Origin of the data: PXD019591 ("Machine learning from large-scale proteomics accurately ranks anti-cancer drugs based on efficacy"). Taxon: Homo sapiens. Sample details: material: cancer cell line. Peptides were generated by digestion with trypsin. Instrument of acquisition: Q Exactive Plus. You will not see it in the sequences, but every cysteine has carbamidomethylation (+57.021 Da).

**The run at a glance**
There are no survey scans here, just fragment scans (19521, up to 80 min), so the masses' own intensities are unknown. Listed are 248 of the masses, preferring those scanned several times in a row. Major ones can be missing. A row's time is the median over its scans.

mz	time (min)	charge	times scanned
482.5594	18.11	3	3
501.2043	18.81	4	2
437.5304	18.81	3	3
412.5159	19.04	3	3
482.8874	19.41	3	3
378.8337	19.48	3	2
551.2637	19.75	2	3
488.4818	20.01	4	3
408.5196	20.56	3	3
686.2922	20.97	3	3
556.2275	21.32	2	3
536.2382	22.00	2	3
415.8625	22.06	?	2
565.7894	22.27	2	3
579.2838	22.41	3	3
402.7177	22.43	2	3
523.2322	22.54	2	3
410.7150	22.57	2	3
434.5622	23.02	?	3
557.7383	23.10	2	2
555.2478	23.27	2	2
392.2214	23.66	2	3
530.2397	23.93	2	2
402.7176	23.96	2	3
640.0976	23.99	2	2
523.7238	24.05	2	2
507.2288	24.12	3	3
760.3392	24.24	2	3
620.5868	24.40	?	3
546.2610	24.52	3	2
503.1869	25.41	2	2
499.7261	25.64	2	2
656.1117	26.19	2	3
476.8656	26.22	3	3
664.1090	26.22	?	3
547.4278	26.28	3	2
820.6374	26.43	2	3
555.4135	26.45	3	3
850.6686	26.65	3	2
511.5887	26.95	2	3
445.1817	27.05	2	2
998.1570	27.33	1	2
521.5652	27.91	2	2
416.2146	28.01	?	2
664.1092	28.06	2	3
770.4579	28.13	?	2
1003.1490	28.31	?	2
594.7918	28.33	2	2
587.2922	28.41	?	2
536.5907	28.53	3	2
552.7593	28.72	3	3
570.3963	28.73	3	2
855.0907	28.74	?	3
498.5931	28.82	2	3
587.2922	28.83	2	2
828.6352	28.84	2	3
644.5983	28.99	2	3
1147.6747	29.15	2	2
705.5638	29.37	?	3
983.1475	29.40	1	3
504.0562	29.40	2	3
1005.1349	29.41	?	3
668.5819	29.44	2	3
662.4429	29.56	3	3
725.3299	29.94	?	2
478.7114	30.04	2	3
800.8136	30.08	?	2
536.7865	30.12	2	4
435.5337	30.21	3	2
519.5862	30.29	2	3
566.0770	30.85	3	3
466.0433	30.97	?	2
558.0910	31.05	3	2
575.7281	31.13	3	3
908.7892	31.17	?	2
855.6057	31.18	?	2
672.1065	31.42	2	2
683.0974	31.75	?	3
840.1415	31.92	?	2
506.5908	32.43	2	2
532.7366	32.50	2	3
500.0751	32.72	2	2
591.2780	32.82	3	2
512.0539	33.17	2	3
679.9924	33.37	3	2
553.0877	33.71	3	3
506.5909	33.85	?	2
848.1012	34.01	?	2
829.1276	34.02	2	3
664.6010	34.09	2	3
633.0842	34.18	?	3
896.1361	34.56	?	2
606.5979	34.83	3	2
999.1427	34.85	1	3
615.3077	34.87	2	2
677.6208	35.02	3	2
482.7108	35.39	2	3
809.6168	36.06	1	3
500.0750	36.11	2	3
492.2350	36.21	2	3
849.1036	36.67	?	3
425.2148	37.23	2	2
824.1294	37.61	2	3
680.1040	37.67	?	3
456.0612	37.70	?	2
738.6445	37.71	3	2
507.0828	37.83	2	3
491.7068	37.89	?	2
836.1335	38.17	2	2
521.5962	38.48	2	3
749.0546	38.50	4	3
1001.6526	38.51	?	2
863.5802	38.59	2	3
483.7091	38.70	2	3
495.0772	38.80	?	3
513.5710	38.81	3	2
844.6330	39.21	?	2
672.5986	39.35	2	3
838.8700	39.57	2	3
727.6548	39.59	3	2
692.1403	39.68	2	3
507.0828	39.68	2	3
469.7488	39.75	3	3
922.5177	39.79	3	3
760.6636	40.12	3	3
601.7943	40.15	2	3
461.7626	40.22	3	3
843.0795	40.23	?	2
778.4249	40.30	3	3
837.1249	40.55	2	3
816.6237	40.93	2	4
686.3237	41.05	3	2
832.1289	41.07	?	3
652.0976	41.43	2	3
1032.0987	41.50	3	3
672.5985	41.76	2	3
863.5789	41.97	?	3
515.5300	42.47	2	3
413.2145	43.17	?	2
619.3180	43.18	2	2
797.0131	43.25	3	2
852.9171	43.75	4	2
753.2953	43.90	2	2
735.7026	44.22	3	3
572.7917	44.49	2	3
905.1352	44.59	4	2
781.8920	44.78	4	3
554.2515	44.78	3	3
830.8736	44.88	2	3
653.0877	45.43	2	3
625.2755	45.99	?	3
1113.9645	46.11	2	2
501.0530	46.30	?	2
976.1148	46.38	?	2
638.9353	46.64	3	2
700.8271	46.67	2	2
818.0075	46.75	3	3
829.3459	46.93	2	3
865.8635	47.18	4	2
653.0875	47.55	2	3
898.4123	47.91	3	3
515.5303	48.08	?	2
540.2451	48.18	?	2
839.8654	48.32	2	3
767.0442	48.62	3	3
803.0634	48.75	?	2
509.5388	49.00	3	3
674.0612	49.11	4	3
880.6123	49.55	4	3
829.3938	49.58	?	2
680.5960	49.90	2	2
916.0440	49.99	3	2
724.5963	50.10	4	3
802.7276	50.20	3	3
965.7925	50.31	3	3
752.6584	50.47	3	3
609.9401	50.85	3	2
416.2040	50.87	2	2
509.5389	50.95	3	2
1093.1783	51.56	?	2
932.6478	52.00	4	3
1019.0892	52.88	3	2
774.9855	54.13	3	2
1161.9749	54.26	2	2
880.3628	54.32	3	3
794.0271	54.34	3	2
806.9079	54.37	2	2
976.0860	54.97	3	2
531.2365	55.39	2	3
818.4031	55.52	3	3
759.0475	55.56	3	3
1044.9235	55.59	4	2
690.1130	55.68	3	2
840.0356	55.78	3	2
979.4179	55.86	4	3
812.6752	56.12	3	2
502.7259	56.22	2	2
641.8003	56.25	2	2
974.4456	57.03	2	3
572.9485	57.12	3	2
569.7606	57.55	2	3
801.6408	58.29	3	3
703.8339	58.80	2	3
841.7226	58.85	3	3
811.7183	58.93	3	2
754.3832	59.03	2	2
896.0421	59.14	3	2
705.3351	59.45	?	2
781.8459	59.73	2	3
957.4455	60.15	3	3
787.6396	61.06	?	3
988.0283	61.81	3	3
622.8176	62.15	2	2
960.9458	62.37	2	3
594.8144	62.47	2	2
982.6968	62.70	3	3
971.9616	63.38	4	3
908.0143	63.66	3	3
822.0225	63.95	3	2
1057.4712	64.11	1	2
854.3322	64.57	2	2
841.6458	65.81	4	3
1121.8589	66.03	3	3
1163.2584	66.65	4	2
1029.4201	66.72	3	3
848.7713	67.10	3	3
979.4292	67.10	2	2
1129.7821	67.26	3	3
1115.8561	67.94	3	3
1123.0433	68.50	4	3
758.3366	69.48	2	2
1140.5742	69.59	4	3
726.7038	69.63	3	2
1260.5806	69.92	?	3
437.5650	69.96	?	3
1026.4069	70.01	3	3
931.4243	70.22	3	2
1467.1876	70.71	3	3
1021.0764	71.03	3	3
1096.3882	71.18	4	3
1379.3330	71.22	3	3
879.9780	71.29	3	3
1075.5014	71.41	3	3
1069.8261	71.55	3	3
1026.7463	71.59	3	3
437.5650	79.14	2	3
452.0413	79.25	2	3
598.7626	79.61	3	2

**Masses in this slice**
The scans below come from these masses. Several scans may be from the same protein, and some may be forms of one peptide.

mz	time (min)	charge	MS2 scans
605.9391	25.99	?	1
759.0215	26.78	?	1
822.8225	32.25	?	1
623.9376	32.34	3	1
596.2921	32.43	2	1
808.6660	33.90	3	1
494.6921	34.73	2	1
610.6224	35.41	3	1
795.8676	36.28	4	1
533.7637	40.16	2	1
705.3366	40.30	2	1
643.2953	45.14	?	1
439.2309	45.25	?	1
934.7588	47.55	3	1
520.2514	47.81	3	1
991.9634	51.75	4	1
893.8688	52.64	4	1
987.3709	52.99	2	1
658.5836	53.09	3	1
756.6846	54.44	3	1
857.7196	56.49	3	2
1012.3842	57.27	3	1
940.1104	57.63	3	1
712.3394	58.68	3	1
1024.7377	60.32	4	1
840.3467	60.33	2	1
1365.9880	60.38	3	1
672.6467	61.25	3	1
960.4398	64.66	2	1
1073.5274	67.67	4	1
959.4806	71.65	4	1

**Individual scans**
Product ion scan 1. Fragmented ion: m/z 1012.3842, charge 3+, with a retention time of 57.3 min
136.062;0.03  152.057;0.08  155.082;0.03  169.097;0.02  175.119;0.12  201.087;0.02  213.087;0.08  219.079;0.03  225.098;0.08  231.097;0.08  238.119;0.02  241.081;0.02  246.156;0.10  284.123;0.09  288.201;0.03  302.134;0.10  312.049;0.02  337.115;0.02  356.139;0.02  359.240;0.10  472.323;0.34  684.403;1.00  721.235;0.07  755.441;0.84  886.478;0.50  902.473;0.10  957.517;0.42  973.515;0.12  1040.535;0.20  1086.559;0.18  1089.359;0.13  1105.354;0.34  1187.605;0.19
Best hit: HSMM[+15.9949]GDDEDACS[+79.9663]DTEATEAMAPDILAR
Assignment confidence: low, 50%
Lower-ranked matches: HSMM[+15.9949]GDDEDACSDT[+79.9663]EATEAMAPDILAR, low, 40%
The fragments leave the site open.
Protein: Protein phosphatase inhibitor 2 (PPP1R2, P41236)
Fragment ions (top candidate):
y1: 175.12
y2: 246.16
y3: 359.24
y4: 472.32
y6: 684.40
y7: 755.44
y8: 886.48
y9: 957.52
y10: 1086.56
y11: 1187.61
b2: 225.10
b3: 356.14
b10: 1105.35
internal AP: 169.10
internal EA: 201.09
internal PD: 213.09
internal SM: 219.08
internal TE: 231.10
internal APD: 284.12
internal TEA: 302.13

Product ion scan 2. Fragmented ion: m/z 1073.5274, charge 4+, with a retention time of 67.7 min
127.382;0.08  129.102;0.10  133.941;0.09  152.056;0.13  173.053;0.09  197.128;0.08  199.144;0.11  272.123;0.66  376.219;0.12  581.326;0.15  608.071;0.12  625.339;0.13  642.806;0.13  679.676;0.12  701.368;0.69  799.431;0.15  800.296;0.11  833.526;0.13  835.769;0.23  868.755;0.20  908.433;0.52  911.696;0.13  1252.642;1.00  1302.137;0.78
Best hit: DGVLTLANNVT[+79.9663]PAKDVPPLSETEAT[+79.9663]PVPIKDMEIAQTQK
Assignment confidence: very low, 30%
Lower-ranked matches: DGVLTLANNVT[+79.9663]PAKDVPPLS[+79.9663]ETEATPVPIKDMEIAQTQK, very low, 10%; DGVLT[+79.9663]LANNVTPAKDVPPLSETEAT[+79.9663]PVPIKDMEIAQTQK, very low, 5%; DGVLTLANNVT[+79.9663]PAKDVPPLSET[+79.9663]EATPVPIKDMEIAQTQK, very low, 5%
The fragments leave the site open.
Protein: Microtubule-associated protein 4 (MAP4, P27816), if the peptide is right
Fragment ions (top candidate):
y3: 376.22
y12²⁺: 701.37
y14²⁺: 799.43
y23²⁺: 1302.14
b2: 173.05
b3: 272.12
y1-H2O: 129.10
b6-H2O: 581.33
internal VP: 197.13

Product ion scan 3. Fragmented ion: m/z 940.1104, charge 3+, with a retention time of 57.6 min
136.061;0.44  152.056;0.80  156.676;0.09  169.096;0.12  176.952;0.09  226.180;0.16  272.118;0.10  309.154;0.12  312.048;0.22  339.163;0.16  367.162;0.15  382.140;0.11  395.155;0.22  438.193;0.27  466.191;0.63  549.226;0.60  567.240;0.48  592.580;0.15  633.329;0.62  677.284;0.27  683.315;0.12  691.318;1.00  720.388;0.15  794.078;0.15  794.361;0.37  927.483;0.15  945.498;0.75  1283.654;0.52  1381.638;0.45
Best hit: [-17.0265]-QEGPATQVDSAVGTLPATS[+79.9663]PQSTSVQAK
Assignment confidence: medium, 80%
Lower-ranked matches: [-17.0265]-QEGPATQVDSAVGTLPAT[+79.9663]SPQSTSVQAK, very low, 10%
The fragments leave the site open.
Protein: a variant or close relative of Treacle protein (TCOF1, Q13428)
Fragment ions (top candidate):
y7: 720.39
y9: 945.50
y13: 1381.64
y13²⁺: 691.32
b4: 395.16
b5: 466.19
b6: 567.24
b8: 794.36
y9-H2O: 927.48
y13-H3PO4: 1283.65
b6-H2O: 549.23
b7-H2O: 677.28
a4: 367.16
internal PA: 169.10

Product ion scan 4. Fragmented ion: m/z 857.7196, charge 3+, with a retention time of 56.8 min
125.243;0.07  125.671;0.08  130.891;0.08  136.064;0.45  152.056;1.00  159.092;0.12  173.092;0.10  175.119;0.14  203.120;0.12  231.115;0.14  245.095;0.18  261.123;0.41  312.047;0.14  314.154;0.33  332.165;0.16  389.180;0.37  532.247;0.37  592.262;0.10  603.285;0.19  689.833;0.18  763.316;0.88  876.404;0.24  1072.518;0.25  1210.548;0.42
Best hit: VMTIPYQPM[+15.9949]PASS[+79.9663]PVICAGGQDR
Assignment confidence: medium, 65%
Lower-ranked matches: VMTIPYQPM[+15.9949]PAS[+79.9663]SPVICAGGQDR, very low, 15%; VMTIPY[+79.9663]QPM[+15.9949]PASSPVICAGGQDR, very low, 5%
The fragments leave the site open.
Protein: Poly(rC)-binding protein 1 (PCBP1, Q15365)
Fragment ions (top candidate):
y1: 175.12
y5: 532.25
y6: 603.29
y7: 763.32
y8: 876.40
y10: 1072.52
b2: 231.12
b3: 332.17
b3-H2O: 314.15
a2: 203.12
internal PM[+15.9949]: 245.10
internal PY: 261.12
internal PYQ: 389.18

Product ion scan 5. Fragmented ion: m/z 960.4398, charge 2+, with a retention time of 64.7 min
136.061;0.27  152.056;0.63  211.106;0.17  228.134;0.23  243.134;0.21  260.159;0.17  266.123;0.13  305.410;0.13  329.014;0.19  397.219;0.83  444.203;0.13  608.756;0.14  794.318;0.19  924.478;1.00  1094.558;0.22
Best hit: VQDTS[+79.9663]NTGLGEDIIHQL
Assignment confidence: low, 45%
Lower-ranked matches: VQDTSNT[+79.9663]GLGEDIIHQL, very low, 30%; VQDT[+79.9663]SNTGLGEDIIHQL, very low, 10%
The fragments leave the site open.
Protein: WD repeat-containing protein 75 (WDR75, Q8IWA0)
Fragment ions (top candidate):
y2: 260.16
y3: 397.22
y8: 924.48
b2: 228.13
b4: 444.20
y2-NH3: 243.13
b2-NH3: 211.11
internal HQ: 266.12

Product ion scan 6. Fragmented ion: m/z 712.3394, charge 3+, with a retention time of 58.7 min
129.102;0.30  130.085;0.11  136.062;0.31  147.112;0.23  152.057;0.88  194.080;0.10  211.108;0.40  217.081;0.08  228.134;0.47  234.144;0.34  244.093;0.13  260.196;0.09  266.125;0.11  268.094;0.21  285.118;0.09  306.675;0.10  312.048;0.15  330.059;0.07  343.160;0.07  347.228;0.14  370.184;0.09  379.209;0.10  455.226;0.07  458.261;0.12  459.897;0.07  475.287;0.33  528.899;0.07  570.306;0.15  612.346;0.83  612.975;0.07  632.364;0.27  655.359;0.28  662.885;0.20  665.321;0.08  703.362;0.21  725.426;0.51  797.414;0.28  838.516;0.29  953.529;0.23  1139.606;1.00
Best hit: VQDTS[+79.9663]NTGLGEDIIHQLSK
Assignment confidence: medium, 70%
Lower-ranked matches: VQDTSNT[+79.9663]GLGEDIIHQLSK, very low, 25%
The fragments leave the site open.
Protein: WD repeat-containing protein 75 (WDR75, Q8IWA0)
Fragment ions (top candidate):
y1: 147.11
y2: 234.14
y3: 347.23
y4: 475.29
y5: 612.35
y5²⁺: 306.68
y6: 725.43
y7: 838.52
y8: 953.53
y10: 1139.61
y10²⁺: 570.31
y12²⁺: 655.36
b2: 228.13
b3: 343.16
y1-H2O: 129.10
y1-NH3: 130.09
y4-NH3: 458.26
y15-H3PO4²⁺: 797.41
b2-NH3: 211.11
internal DT: 217.08
internal QD: 244.09
internal HQ: 266.13
internal IHQ: 379.21

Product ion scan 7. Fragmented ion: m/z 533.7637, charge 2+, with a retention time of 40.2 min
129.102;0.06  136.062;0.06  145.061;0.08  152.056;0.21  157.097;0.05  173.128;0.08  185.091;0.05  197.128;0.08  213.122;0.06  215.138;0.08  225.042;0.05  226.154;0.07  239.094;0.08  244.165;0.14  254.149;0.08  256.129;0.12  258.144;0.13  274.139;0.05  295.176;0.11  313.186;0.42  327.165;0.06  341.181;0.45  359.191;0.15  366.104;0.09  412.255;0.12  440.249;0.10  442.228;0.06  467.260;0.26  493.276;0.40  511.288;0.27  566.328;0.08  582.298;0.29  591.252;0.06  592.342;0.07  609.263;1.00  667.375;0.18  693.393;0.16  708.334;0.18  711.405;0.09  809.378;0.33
Best hit: SGLTVPTS[+79.9663]PK
Assignment confidence: high, 99%
Lower-ranked matches: none close
Protein: Programmed cell death protein 4 (PDCD4, Q53EL6)
Fragment ions:
y2: 244.17
y5: 609.26
y6: 708.33
y7: 809.38
b2: 145.06
b3: 258.14
b4: 359.19
y1-H2O: 129.10
y2-H2O: 226.15
y3-H3PO4: 313.19
y5-H3PO4: 511.29
y5-H2O: 591.25
y7-H3PO4: 711.41
b4-H2O: 341.18
b5-H2O: 440.25
internal VP: 197.13
internal LT: 215.14
internal PTS[+79.9663]: 366.10

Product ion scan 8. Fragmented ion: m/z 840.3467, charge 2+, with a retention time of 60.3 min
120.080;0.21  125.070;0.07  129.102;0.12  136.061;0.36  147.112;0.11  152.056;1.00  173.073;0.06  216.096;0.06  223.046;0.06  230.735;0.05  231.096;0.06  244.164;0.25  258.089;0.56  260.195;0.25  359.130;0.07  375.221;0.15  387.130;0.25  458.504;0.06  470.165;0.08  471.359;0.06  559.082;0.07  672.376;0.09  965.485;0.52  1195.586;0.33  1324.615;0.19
Best hit: S[+79.9663]MGETESGDAFLDLK
Assignment confidence: fairly high, 90%
Lower-ranked matches: none close
Protein: Eukaryotic translation initiation factor 4E transporter (EIF4ENIF1, Q9NRA8)
Fragment ions:
y1: 147.11
y2: 260.20
y3: 375.22
y9: 965.49
y11: 1195.59
y12: 1324.62
y1-H2O: 129.10
b3-H3PO4: 258.09
b4-H3PO4: 387.13
internal ET: 231.10
imm. F: 120.08

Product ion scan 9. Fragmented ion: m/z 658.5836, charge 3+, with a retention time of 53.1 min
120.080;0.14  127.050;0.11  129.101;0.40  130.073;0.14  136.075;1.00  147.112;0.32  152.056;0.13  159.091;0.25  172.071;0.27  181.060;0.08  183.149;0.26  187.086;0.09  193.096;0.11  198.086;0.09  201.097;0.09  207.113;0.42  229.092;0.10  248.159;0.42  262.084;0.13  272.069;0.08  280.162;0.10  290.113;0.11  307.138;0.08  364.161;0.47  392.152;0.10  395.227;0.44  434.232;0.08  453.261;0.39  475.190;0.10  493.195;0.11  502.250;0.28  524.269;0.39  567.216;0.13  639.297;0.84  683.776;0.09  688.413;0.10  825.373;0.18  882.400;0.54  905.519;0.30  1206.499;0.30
Best hit: GGGGYTCQS[+79.9663]GSGWDEFTK
Assignment confidence: medium, 80%
Lower-ranked matches: GGGGYTCQSGS[+79.9663]GWDEFTK, very low, 15%
The fragments leave the site open.
Protein: Desmoplakin (DSP, P15924)
Fragment ions (top candidate):
y1: 147.11
y2: 248.16
y3: 395.23
y4: 524.27
y5: 639.30
y6: 825.37
y7: 882.40
b3: 172.07
b4: 229.09
b5: 392.15
b6: 493.20
y1-H2O: 129.10
b6-H2O: 475.19
a4: 201.10
a5: 364.16
internal TC: 262.08
imm. F: 120.08
imm. Y: 136.08
imm. W: 159.09

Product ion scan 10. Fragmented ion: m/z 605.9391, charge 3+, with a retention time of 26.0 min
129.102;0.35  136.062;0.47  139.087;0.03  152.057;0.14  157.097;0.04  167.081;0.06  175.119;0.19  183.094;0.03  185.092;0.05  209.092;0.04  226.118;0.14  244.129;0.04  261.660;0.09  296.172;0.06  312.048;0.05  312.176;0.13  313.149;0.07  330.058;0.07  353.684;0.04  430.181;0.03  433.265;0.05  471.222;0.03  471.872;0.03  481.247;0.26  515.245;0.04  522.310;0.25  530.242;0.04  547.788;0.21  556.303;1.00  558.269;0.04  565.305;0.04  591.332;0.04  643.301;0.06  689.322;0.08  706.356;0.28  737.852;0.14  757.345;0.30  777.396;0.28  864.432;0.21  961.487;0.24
Best hit: KDPSGASNPSADS[+79.9663]PLHR
Assignment confidence: high, 99%
Lower-ranked matches: none close
Protein: Hepatocyte nuclear factor 3-alpha (FOXA1, P55317)
Fragment ions:
y1: 175.12
y2: 312.18
y4: 522.31
y4²⁺: 261.66
y5: 689.32
y9²⁺: 530.24
b2: 244.13
b7: 643.30
b8: 757.35
b10²⁺: 471.22
y5-H3PO4: 591.33
y5-H3PO4²⁺: 296.17
y6-H3PO4: 706.36
y6-H3PO4²⁺: 353.68
y7-H3PO4: 777.40
y8-H3PO4: 864.43
y9-H3PO4: 961.49
y9-H3PO4²⁺: 481.25
y15-H3PO4²⁺: 737.85
b2-H2O: 226.12
b7-H2O²⁺: 313.15
internal PS-CO: 157.10
internal PS-H2O: 167.08
internal PS: 185.09

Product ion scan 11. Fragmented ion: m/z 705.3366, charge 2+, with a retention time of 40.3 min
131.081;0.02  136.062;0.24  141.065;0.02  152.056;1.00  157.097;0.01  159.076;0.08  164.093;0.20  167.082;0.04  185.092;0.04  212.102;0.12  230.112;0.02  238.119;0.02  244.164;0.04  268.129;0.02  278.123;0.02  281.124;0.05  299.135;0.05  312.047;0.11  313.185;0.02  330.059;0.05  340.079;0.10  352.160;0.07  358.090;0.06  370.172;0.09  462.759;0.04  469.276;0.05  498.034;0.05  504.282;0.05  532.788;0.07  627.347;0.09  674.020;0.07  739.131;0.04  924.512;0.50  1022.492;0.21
Best hit: ASAGTPSLSAGVS[+79.9663]PK
Assignment confidence: high, 98%
Lower-ranked matches: none close
Protein: Histone-lysine N-methyltransferase, H3 lysine-79 specific (DOT1L, Q8TEK3)
Fragment ions:
y2: 244.16
y10: 1022.49
b2: 159.08
b3: 230.11
y3-H3PO4: 313.19
y5-H3PO4: 469.28
y7-H3PO4: 627.35
y10-H3PO4: 924.51
y10-H3PO4²⁺: 462.76
b2-H2O: 141.07
b3-H2O: 212.10
b5-H2O: 370.17
a2: 131.08

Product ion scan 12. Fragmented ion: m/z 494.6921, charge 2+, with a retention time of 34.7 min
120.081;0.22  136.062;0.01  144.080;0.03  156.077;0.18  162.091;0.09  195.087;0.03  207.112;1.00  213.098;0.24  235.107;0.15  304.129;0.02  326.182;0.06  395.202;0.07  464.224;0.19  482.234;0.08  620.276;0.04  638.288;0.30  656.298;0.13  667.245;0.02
Best hit: SFSSSS[+79.9663]IGH
Assignment confidence: fairly high, 85%
Lower-ranked matches: SFSSS[+79.9663]SIGH, very low, 10%
The fragments leave the site open.
Protein: Desmoplakin (DSP, P15924)
Fragment ions (top candidate):
y1: 156.08
y2: 213.10
y3: 326.18
y6: 667.25
b2: 235.11
y2-H2O: 195.09
y4-H3PO4: 395.20
y5-H3PO4: 482.23
y7-H3PO4: 656.30
b3-H2O: 304.13
a2: 207.11
imm. F: 120.08

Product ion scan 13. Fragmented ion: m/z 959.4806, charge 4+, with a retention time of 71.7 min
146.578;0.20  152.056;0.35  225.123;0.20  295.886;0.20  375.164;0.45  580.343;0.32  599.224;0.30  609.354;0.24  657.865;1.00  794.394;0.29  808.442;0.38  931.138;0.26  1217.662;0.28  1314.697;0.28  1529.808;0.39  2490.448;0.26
Best hit: LQGELLPTYTHYLPPGS[+79.9663]PTPYNPPLAGAPMPLTHL isolated at M+1
Assignment confidence: very low, 30%
Lower-ranked matches: LQGELLPTYTHYLPPGSPT[+79.9663]PYNPPLAGAPMPLTHL isolated at M+1, very low, 15%; LQGELLPTYTHYLPPGSPTPY[+79.9663]NPPLAGAPMPLTHL isolated at M+1, very low, 10%
The fragments leave the site open.
Protein: Transcription factor SOX-15 (SOX15, O60248), if the peptide is right
Fragment ions (top candidate):
y5: 580.34
y7: 808.44
y12: 1217.66
y13²⁺: 657.87
b13: 1529.81
b2-NH3: 225.12
internal PYN: 375.16

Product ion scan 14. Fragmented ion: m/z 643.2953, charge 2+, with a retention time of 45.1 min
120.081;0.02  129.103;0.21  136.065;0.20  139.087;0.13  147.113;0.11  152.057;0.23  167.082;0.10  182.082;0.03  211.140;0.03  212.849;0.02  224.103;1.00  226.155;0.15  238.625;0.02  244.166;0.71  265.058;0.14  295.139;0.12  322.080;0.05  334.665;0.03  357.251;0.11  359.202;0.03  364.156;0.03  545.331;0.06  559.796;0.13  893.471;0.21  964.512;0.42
Best hit: S[+79.9663]PGASNFSTLPK
Assignment confidence: high, 99%
Lower-ranked matches: none close
Protein: Ubiquitin carboxyl-terminal hydrolase 15 (USP15, Q9Y4E8)
Fragment ions:
y1: 147.11
y2: 244.17
y3: 357.25
y5: 545.33
y8: 893.47
y9: 964.51
y11²⁺: 559.80
b2: 265.06
b3: 322.08
y1-H2O: 129.10
y2-H2O: 226.16
b2-H3PO4: 167.08
b3-H3PO4: 224.10
b4-H3PO4: 295.14
imm. F: 120.08

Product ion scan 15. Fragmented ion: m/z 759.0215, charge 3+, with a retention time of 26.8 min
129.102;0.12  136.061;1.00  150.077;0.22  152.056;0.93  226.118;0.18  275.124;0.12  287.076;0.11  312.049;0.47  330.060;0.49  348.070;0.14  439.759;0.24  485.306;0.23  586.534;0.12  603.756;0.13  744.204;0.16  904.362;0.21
Best hit: HHQEEDAGPTQPS[+79.9663]PAKPQLK
Assignment confidence: low, 50%
Lower-ranked matches: HHQEEDAGPT[+79.9663]QPSPAKPQLK, very low, 10%
The fragments leave the site open.
Protein: INO80 complex subunit B (INO80B, Q9C086), if the peptide is right
Fragment ions (top candidate):
y4: 485.31
b2: 275.12
b8: 904.36
y1-H2O: 129.10

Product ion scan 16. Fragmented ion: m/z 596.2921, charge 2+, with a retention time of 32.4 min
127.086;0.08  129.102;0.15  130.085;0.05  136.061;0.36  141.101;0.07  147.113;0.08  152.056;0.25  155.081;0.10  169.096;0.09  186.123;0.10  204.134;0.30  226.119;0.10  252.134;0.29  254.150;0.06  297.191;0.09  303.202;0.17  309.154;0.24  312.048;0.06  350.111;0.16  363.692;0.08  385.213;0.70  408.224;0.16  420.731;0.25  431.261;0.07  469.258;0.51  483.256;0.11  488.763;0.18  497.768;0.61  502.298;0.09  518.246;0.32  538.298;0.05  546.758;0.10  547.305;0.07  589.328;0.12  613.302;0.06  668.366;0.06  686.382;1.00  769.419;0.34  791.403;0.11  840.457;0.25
Best hit: VGPAT[+79.9663]PSAQVGK
Assignment confidence: high, 99%
Lower-ranked matches: none close
Protein: Treacle protein (TCOF1, Q13428)
Fragment ions:
y1: 147.11
y2: 204.13
y3: 303.20
y4: 431.26
y5: 502.30
y6: 589.33
y7: 686.38
y10²⁺: 518.25
y11²⁺: 546.76
b3: 254.15
y1-NH3: 130.09
y2-H2O: 186.12
y7-H2O: 668.37
y8-H3PO4: 769.42
y8-H3PO4²⁺: 385.21
y9-H3PO4: 840.46
y9-H3PO4²⁺: 420.73
y10-H3PO4²⁺: 469.26
y11-H3PO4²⁺: 497.77
b5-H3PO4: 408.22
b9-H3PO4: 791.40
a2: 129.10
precursor-H3PO4²⁺: 547.31
internal GP-CO: 127.09
internal PA-CO: 141.10
internal GP: 155.08
internal PA: 169.10
internal GPA: 226.12
internal PAT[+79.9663]: 350.11
internal PSAQV: 483.26

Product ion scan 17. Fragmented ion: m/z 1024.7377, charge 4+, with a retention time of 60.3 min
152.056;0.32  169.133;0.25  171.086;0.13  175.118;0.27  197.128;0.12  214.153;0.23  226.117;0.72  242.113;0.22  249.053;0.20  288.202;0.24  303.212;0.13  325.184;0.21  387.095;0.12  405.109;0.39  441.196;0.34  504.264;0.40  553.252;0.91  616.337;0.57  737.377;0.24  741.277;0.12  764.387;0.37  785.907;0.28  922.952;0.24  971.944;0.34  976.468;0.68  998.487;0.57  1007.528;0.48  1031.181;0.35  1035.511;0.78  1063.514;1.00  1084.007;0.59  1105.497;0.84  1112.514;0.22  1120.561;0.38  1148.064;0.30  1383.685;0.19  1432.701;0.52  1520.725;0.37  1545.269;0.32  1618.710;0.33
Best hit: LAEAPSPAPTPSPTPVEDLGPQTSTS[+79.9663]PGRLSPDFAEELR isolated at M+1
Assignment confidence: very low, 30%
Lower-ranked matches: LAEAPSPAPTPSPTPVEDLGPQTS[+79.9663]TSPGRLSPDFAEELR isolated at M+1, very low, 15%; LAEAPSPAPTPSPTPVEDLGPQTST[+79.9663]SPGRLSPDFAEELR isolated at M+1, very low, 10%; LAEAPSPAPTPSPTPVEDLGPQT[+79.9663]STSPGRLSPDFAEELR isolated at M+1, very low, 5%
The fragments leave the site open.
Protein: a variant or close relative of Protein scribble homolog (SCRIB, Q14160), if the peptide is right
Fragment ions (top candidate):
y1: 175.12
y2: 288.20
y6: 764.39
y8: 976.47
y9: 1063.51
y17²⁺: 971.94
b8: 737.38
y17-H3PO4²⁺: 922.95
y19-H3PO4²⁺: 1035.51
y21-H3PO4²⁺: 1120.56
internal PVED: 441.20

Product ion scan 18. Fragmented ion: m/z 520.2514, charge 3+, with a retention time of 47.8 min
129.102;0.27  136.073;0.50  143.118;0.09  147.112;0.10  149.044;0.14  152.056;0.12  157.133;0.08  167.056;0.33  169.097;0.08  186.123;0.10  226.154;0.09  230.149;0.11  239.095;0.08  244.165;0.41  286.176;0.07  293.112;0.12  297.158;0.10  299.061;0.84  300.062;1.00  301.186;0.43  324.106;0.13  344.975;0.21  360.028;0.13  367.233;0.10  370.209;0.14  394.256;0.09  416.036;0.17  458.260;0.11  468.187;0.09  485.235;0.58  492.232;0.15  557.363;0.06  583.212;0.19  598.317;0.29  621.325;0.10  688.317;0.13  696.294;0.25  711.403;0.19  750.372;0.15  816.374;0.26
Best hit: TKEVYELLDS[+79.9663]PGK
Assignment confidence: high, 99%
Lower-ranked matches: none close
Protein: Bifunctional phosphoribosylaminoimidazole carboxylase/phosphoribosylaminoimidazole succinocarboxamide synthetase (PAICS, P22234)
Fragment ions:
y1: 147.11
y3: 301.19
y4: 468.19
y5: 583.21
y6: 696.29
b2: 230.15
b4: 458.26
b5: 621.33
b6: 750.37
y1-H2O: 129.10
y2-H2O: 186.12
y4-H3PO4: 370.21
y5-H3PO4: 485.24
y6-H3PO4: 598.32
y7-H3PO4: 711.40
imm. Y: 136.07

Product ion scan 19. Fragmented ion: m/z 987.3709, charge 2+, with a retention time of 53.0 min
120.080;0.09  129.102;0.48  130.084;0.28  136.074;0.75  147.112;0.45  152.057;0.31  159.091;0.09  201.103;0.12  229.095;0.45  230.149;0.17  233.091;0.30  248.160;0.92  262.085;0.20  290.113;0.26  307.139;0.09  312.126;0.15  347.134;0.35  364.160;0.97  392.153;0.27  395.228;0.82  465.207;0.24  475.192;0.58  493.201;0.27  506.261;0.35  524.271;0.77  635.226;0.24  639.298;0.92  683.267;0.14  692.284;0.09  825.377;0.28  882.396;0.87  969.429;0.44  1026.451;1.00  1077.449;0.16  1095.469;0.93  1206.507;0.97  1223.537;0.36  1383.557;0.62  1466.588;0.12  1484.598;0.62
Best hit: GGGGYTCQS[+79.9663]GSGWDEFTK
Assignment confidence: high, 99%
Lower-ranked matches: none close
Protein: Desmoplakin (DSP, P15924)
Fragment ions:
y1: 147.11
y2: 248.16
y3: 395.23
y4: 524.27
y5: 639.30
y6: 825.38
y7: 882.40
y8: 969.43
y9: 1026.45
b4: 229.10
b5: 392.15
b6: 493.20
y1-H2O: 129.10
y2-H2O: 230.15
y4-H2O: 506.26
y10-H3PO4: 1095.47
y11-H3PO4: 1223.54
y12-H3PO4: 1383.56
y12-H3PO4²⁺: 692.28
y13-H3PO4: 1484.60
b6-H2O: 475.19
b7-H2O: 635.23
a5: 364.16
a6: 465.21
internal TC: 262.09
imm. F: 120.08
imm. Y: 136.07
imm. W: 159.09

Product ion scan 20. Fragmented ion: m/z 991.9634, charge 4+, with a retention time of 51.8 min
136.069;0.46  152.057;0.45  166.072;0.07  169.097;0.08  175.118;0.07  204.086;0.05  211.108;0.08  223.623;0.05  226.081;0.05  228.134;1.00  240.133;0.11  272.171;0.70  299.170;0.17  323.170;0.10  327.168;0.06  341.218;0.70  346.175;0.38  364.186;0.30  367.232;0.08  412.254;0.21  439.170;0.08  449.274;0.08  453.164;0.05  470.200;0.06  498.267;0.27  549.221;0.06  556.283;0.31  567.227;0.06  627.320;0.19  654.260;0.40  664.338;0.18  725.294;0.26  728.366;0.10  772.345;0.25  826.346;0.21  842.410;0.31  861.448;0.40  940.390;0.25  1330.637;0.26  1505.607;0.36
Best hit: LNLAPAATTSNEPSGNNPPTHLSLDPTNAENTASQS[+79.9663]PR
Assignment confidence: fairly high, 90%
Lower-ranked matches: none close
Protein: Death domain-associated protein 6 (DAXX, Q9UER7)
Fragment ions:
y1: 175.12
y2: 272.17
y3: 439.17
y4: 567.23
y5: 654.26
y6: 725.29
y7: 826.35
y8: 940.39
b2: 228.13
b3: 341.22
b4: 412.25
y4-H2O: 549.22
y5-H3PO4: 556.28
y6-H3PO4: 627.32
y7-H3PO4: 728.37
y8-H3PO4: 842.41
b2-NH3: 211.11
internal AP: 169.10
internal APA: 240.13
internal NLA: 299.17
internal PSGNN: 470.20

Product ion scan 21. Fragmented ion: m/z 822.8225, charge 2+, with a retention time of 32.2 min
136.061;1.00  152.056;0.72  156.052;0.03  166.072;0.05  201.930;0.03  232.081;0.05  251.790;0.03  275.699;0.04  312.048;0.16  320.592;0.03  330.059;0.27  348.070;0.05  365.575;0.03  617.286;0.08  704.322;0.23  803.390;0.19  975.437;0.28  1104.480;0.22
Best hit: SASS[+79.9663]GAEGDVSSEREP
Assignment confidence: very low, 35%
Lower-ranked matches: SAS[+79.9663]SGAEGDVSSEREP, very low, 30%; S[+79.9663]ASSGAEGDVSSEREP, very low, 20%
The fragments leave the site open.
Protein: D-aminoacyl-tRNA deacylase 1 (DTD1, Q8TEA8)
Fragment ions (top candidate):
y5: 617.29
y6: 704.32
y7: 803.39
y9: 975.44
y10: 1104.48

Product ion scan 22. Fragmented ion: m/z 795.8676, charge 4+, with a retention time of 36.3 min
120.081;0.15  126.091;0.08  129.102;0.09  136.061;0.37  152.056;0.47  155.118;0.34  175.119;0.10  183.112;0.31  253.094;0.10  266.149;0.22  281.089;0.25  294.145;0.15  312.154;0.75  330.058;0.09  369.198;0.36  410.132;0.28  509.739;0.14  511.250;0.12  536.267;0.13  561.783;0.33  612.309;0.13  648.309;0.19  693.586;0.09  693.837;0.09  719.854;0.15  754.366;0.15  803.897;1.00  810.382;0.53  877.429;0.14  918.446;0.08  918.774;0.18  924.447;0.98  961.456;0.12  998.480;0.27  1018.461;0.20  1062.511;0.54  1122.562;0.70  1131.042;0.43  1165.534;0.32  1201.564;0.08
Best hit: S[+79.9663]LEPAENVHGAGGGAFPASQTPSKPASADGHR
Assignment confidence: fairly high, 90%
Lower-ranked matches: none close
Protein: Proto-oncogene tyrosine-protein kinase Src (SRC, P12931)
Fragment ions:
y1: 175.12
y3: 369.20
y8: 810.38
y11: 1122.56
y11²⁺: 561.78
y12²⁺: 612.31
y14²⁺: 719.85
y16²⁺: 803.90
y16³⁺: 536.27
y17²⁺: 877.43
y21²⁺: 998.48
y23²⁺: 1062.51
y24²⁺: 1131.04
y24³⁺: 754.37
y29³⁺: 924.45
y29⁴⁺: 693.59
b2: 281.09
b3: 410.13
y20-NH3²⁺: 961.46
b2-H3PO4: 183.11
b3-H3PO4: 312.15
b13-H3PO4: 1201.56
a2: 253.09
internal PAENV: 511.25
internal PAENVH: 648.31
imm. F: 120.08
y29⁴⁺+i: 693.84

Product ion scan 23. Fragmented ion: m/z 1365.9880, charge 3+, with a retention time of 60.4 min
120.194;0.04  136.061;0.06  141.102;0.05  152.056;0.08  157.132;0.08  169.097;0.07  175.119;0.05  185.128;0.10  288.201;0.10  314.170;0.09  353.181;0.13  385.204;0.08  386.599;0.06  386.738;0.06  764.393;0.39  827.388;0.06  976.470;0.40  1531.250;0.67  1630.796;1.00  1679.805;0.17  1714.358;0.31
Best hit: LAEAPSPAPTPSPTPVEDLGPQTSTSPGRLS[+79.9663]PDFAEELR isolated at M+1
Assignment confidence: very low, 20%
Lower-ranked matches: LAEAPSPAPTPSPTPVEDLGPQTSTS[+79.9663]PGRLSPDFAEELR isolated at M+1, very low, 20%; LAEAPSPAPTPS[+79.9663]PTPVEDLGPQTSTSPGRLSPDFAEELR isolated at M+1, very low, 5%
The fragments leave the site open.
Protein: a variant or close relative of Protein scribble homolog (SCRIB, Q14160), if the peptide is right
Fragment ions (top candidate):
y1: 175.12
y2: 288.20
y6: 764.39
y8: 976.47
y14²⁺: 827.39
y31²⁺: 1679.81
b2: 185.13
b3: 314.17
b4: 385.20
y31-H3PO4²⁺: 1630.80
a2: 157.13
internal AP-CO: 141.10
internal AP: 169.10
internal APSP: 353.18

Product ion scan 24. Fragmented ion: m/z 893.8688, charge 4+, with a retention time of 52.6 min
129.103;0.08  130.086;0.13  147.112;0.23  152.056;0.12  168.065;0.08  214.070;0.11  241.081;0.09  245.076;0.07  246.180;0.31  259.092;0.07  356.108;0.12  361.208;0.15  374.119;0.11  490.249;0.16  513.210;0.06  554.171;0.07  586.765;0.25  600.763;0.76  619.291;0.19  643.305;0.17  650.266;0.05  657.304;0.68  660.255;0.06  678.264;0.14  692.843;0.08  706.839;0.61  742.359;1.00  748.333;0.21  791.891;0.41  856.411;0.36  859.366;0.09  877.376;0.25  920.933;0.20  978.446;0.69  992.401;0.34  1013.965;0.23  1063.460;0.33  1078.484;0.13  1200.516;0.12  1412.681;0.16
Best hit: no peptide assigned

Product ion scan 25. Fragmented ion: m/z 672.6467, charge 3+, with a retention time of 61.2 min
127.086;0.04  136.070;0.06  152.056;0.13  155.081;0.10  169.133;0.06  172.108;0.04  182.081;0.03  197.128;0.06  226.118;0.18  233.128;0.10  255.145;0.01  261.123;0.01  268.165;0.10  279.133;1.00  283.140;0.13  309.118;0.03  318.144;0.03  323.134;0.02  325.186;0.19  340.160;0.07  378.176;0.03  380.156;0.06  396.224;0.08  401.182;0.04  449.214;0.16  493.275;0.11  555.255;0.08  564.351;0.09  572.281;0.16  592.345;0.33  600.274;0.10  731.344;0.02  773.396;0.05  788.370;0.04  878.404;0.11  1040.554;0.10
Best hit: unidentified

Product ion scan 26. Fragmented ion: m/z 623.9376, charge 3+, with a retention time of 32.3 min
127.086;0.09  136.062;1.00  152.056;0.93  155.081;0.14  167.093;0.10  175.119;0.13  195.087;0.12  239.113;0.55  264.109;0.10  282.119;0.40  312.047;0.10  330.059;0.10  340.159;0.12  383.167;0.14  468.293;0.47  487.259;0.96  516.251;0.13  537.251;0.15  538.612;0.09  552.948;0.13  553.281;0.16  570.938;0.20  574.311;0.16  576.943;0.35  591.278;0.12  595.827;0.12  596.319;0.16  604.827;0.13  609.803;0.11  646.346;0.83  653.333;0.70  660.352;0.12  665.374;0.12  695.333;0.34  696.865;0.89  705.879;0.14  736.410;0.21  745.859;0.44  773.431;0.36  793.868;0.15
Best hit: no peptide assigned

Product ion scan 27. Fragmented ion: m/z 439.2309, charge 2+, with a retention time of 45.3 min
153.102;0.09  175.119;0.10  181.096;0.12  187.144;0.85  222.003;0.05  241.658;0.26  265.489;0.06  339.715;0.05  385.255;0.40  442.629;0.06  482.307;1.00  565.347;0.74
Best hit: TLT[+79.9663]PPLR
Assignment confidence: fairly high, 90%
Lower-ranked matches: none close
Protein: Zinc finger CCCH domain-containing protein 13 (ZC3H13, Q5T200)
Fragment ions:
y1: 175.12
y3: 385.26
y4: 482.31
y4²⁺: 241.66
y5-H3PO4: 565.35
y6-H3PO4²⁺: 339.72
a2: 187.14

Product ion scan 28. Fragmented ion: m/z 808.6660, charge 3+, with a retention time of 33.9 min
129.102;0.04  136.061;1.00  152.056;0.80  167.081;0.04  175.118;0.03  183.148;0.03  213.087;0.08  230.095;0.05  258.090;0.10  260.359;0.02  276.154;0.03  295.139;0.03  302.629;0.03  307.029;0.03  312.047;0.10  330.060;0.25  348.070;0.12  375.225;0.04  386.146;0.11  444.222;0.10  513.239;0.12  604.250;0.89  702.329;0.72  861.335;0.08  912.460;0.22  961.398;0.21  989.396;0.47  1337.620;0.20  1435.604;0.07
Best hit: RSEACPCQPDSGS[+79.9663]PLPAEEEK
Assignment confidence: medium, 75%
Lower-ranked matches: RSEACPCQPDS[+79.9663]GSPLPAEEEK, very low, 15%
The fragments leave the site open.
Protein: Protein scribble homolog (SCRIB, Q14160)
Fragment ions (top candidate):
y2: 276.15
y6: 702.33
y8: 912.46
y13: 1435.60
b4: 444.22
b5: 604.25
b5²⁺: 302.63
b7: 861.34
b8: 989.40
y1-H2O: 129.10
y13-H3PO4: 1337.62
b18-H3PO4²⁺: 961.40
internal PD: 213.09
internal CP-CO: 230.10
internal CP: 258.09
internal PCQ: 386.15

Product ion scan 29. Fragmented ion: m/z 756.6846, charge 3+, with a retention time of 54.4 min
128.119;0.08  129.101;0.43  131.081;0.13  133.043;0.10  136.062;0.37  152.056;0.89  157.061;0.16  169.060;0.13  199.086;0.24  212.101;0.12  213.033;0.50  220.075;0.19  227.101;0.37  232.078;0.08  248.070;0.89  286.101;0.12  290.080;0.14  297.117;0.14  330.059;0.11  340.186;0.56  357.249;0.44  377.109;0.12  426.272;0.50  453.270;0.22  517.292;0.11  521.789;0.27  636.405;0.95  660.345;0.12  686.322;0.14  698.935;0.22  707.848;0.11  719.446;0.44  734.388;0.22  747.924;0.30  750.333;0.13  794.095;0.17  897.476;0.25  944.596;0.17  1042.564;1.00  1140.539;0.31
Best hit: SCEGQNPELLPKT[+79.9663]PIS[+79.9663]PLK
Assignment confidence: fairly high, 90%
Lower-ranked matches: none close
Protein: Anillin (ANLN, Q9NQW6)
Fragment ions:
y3: 357.25
y6: 734.39
y9: 1140.54
b2: 248.07
b3: 377.11
y1-H2O: 129.10
y4-H3PO4: 426.27
y6-H3PO4: 636.41
y9-H3PO4: 1042.56
y9-H3PO4²⁺: 521.79
y13-H3PO4²⁺: 747.92
y16-H3PO4²⁺: 897.48
a2: 220.08
internal NP: 212.10
internal PE: 227.10
internal CE: 290.08
internal PEL: 340.19
internal PELL: 453.27
imm. C(cam): 133.04

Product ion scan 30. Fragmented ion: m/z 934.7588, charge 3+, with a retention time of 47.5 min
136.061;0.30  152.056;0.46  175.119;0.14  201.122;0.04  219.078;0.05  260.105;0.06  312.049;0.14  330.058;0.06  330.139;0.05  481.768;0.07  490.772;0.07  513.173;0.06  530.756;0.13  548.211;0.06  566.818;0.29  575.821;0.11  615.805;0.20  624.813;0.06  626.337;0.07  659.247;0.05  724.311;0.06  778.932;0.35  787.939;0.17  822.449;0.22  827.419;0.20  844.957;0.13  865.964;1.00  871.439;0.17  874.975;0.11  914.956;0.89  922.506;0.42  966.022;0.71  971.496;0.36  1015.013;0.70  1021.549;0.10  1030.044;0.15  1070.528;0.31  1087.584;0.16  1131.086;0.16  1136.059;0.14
Best hit: AGMSSNQSISS[+79.9663]PVLDAVPRTPS[+79.9663]RER
Assignment confidence: low, 60%
Lower-ranked matches: AGMSSNQSISS[+79.9663]PVLDAVPRT[+79.9663]PSRER, very low, 30%
The fragments leave the site open.
Protein: Serine/arginine repetitive matrix protein 2 (SRRM2, Q9UQ35)
Fragment ions (top candidate):
y1: 175.12
y5: 724.31
y10²⁺: 624.81
b3: 260.11
b6: 548.21
y5-H3PO4: 626.34
y8-H3PO4²⁺: 490.77
y8-H2O²⁺: 530.76
y10-H3PO4²⁺: 575.82
y10-H2O²⁺: 615.81
y14-H3PO4²⁺: 787.94
y15-H3PO4²⁺: 871.44
y16-H3PO4²⁺: 914.96
y17-H3PO4²⁺: 971.50
y18-H3PO4²⁺: 1015.01
y20-H3PO4²⁺: 1136.06
b7-NH3: 659.25
internal SNQ: 330.14

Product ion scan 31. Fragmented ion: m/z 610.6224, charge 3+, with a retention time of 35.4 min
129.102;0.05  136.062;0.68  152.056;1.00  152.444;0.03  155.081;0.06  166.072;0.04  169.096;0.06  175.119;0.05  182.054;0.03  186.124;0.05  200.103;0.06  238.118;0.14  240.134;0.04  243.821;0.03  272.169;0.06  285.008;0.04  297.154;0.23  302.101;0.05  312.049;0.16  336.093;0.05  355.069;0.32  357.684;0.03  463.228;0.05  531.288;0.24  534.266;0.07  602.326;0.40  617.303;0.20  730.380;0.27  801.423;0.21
Best hit: S[+79.9663]PAGPAATPAQAQAASTPR
Assignment confidence: fairly high, 95%
Lower-ranked matches: none close
Protein: Treacle protein (TCOF1, Q13428)
Fragment ions:
y1: 175.12
y2: 272.17
y5: 531.29
y6: 602.33
y7: 730.38
y8: 801.42
b3: 336.09
b3-H3PO4: 238.12
b6-H3PO4: 463.23
b7-H3PO4: 534.27
internal PAA: 240.13
internal PAQ: 297.15

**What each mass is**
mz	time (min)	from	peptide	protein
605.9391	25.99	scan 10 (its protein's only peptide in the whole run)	KDPSGASNPSADS[+79.9663]PLHR	FOXA1 (rests on one peptide)
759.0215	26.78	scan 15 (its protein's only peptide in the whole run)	HHQEEDAGPTQPS[+79.9663]PAKPQLK (uncertain)	INO80B, if the peptide is right (rests on one peptide)
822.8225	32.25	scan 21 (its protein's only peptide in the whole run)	SASS[+79.9663]GAEGDVSSEREP (site uncertain)	DTD1 (rests on one peptide)
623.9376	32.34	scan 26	not assigned	-
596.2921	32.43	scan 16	VGPAT[+79.9663]PSAQVGK	TCOF1
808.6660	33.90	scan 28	RSEACPCQPDSGS[+79.9663]PLPAEEEK (site uncertain)	SCRIB
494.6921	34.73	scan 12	SFSSSS[+79.9663]IGH (site uncertain)	DSP
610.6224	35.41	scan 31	S[+79.9663]PAGPAATPAQAQAASTPR	TCOF1
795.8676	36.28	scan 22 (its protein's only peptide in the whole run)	S[+79.9663]LEPAENVHGAGGGAFPASQTPSKPASADGHR	SRC (rests on one peptide)
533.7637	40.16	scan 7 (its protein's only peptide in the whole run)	SGLTVPTS[+79.9663]PK	PDCD4 (rests on one peptide)
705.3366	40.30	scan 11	ASAGTPSLSAGVS[+79.9663]PK	DOT1L
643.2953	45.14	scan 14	S[+79.9663]PGASNFSTLPK	USP15
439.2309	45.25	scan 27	TLT[+79.9663]PPLR	ZC3H13
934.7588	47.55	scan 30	AGMSSNQSISS[+79.9663]PVLDAVPRTPS[+79.9663]RER (site uncertain)	SRRM2
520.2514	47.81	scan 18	TKEVYELLDS[+79.9663]PGK	PAICS
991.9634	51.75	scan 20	LNLAPAATTSNEPSGNNPPTHLSLDPTNAENTASQS[+79.9663]PR	DAXX
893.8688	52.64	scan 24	not assigned	-
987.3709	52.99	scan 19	GGGGYTCQS[+79.9663]GSGWDEFTK	DSP
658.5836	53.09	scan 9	GGGGYTCQS[+79.9663]GSGWDEFTK (site uncertain)	DSP
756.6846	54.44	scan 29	SCEGQNPELLPKT[+79.9663]PIS[+79.9663]PLK	ANLN
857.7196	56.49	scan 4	VMTIPYQPM[+15.9949]PASS[+79.9663]PVICAGGQDR (site uncertain)	PCBP1
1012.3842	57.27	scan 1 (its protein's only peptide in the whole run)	HSMM[+15.9949]GDDEDACS[+79.9663]DTEATEAMAPDILAR (site uncertain)	PPP1R2 (rests on one peptide)
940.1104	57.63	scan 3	[-17.0265]-QEGPATQVDSAVGTLPATS[+79.9663]PQSTSVQAK (site uncertain)	a variant or close relative of TCOF1
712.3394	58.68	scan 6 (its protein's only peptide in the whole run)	VQDTS[+79.9663]NTGLGEDIIHQLSK (site uncertain)	WDR75 (rests on one peptide)
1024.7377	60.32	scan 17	LAEAPSPAPTPSPTPVEDLGPQTSTS[+79.9663]PGRLSPDFAEELR isolated at M+1 (only a guess)	a variant or close relative of SCRIB, if the peptide is right
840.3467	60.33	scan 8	S[+79.9663]MGETESGDAFLDLK	EIF4ENIF1
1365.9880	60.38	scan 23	LAEAPSPAPTPSPTPVEDLGPQTSTSPGRLS[+79.9663]PDFAEELR isolated at M+1 (only a guess)	a variant or close relative of SCRIB, if the peptide is right
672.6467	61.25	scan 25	not assigned	-
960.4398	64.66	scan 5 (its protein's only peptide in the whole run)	VQDTS[+79.9663]NTGLGEDIIHQL (site uncertain)	WDR75 (rests on one peptide)
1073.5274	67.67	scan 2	DGVLTLANNVT[+79.9663]PAKDVPPLSETEAT[+79.9663]PVPIKDMEIAQTQK (only a guess)	MAP4, if the peptide is right
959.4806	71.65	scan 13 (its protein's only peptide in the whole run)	LQGELLPTYTHYLPPGS[+79.9663]PTPYNPPLAGAPMPLTHL isolated at M+1 (only a guess)	SOX15, if the peptide is right (rests on one peptide)

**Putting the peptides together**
- Scans 3, 16 and 31: 3 peptides of Treacle protein (TCOF1, Q13428) or of its close relatives.
- Scans 5 and 6: 2 peptides of WD repeat-containing protein 75 (WDR75, Q8IWA0). These scans cover residues 792-810 of its 830 residues.
- Scans 9, 12 and 19: 2 peptides of Desmoplakin (DSP, P15924). These scans cover residues 168-185 and 2863-2871 of its 2871 residues.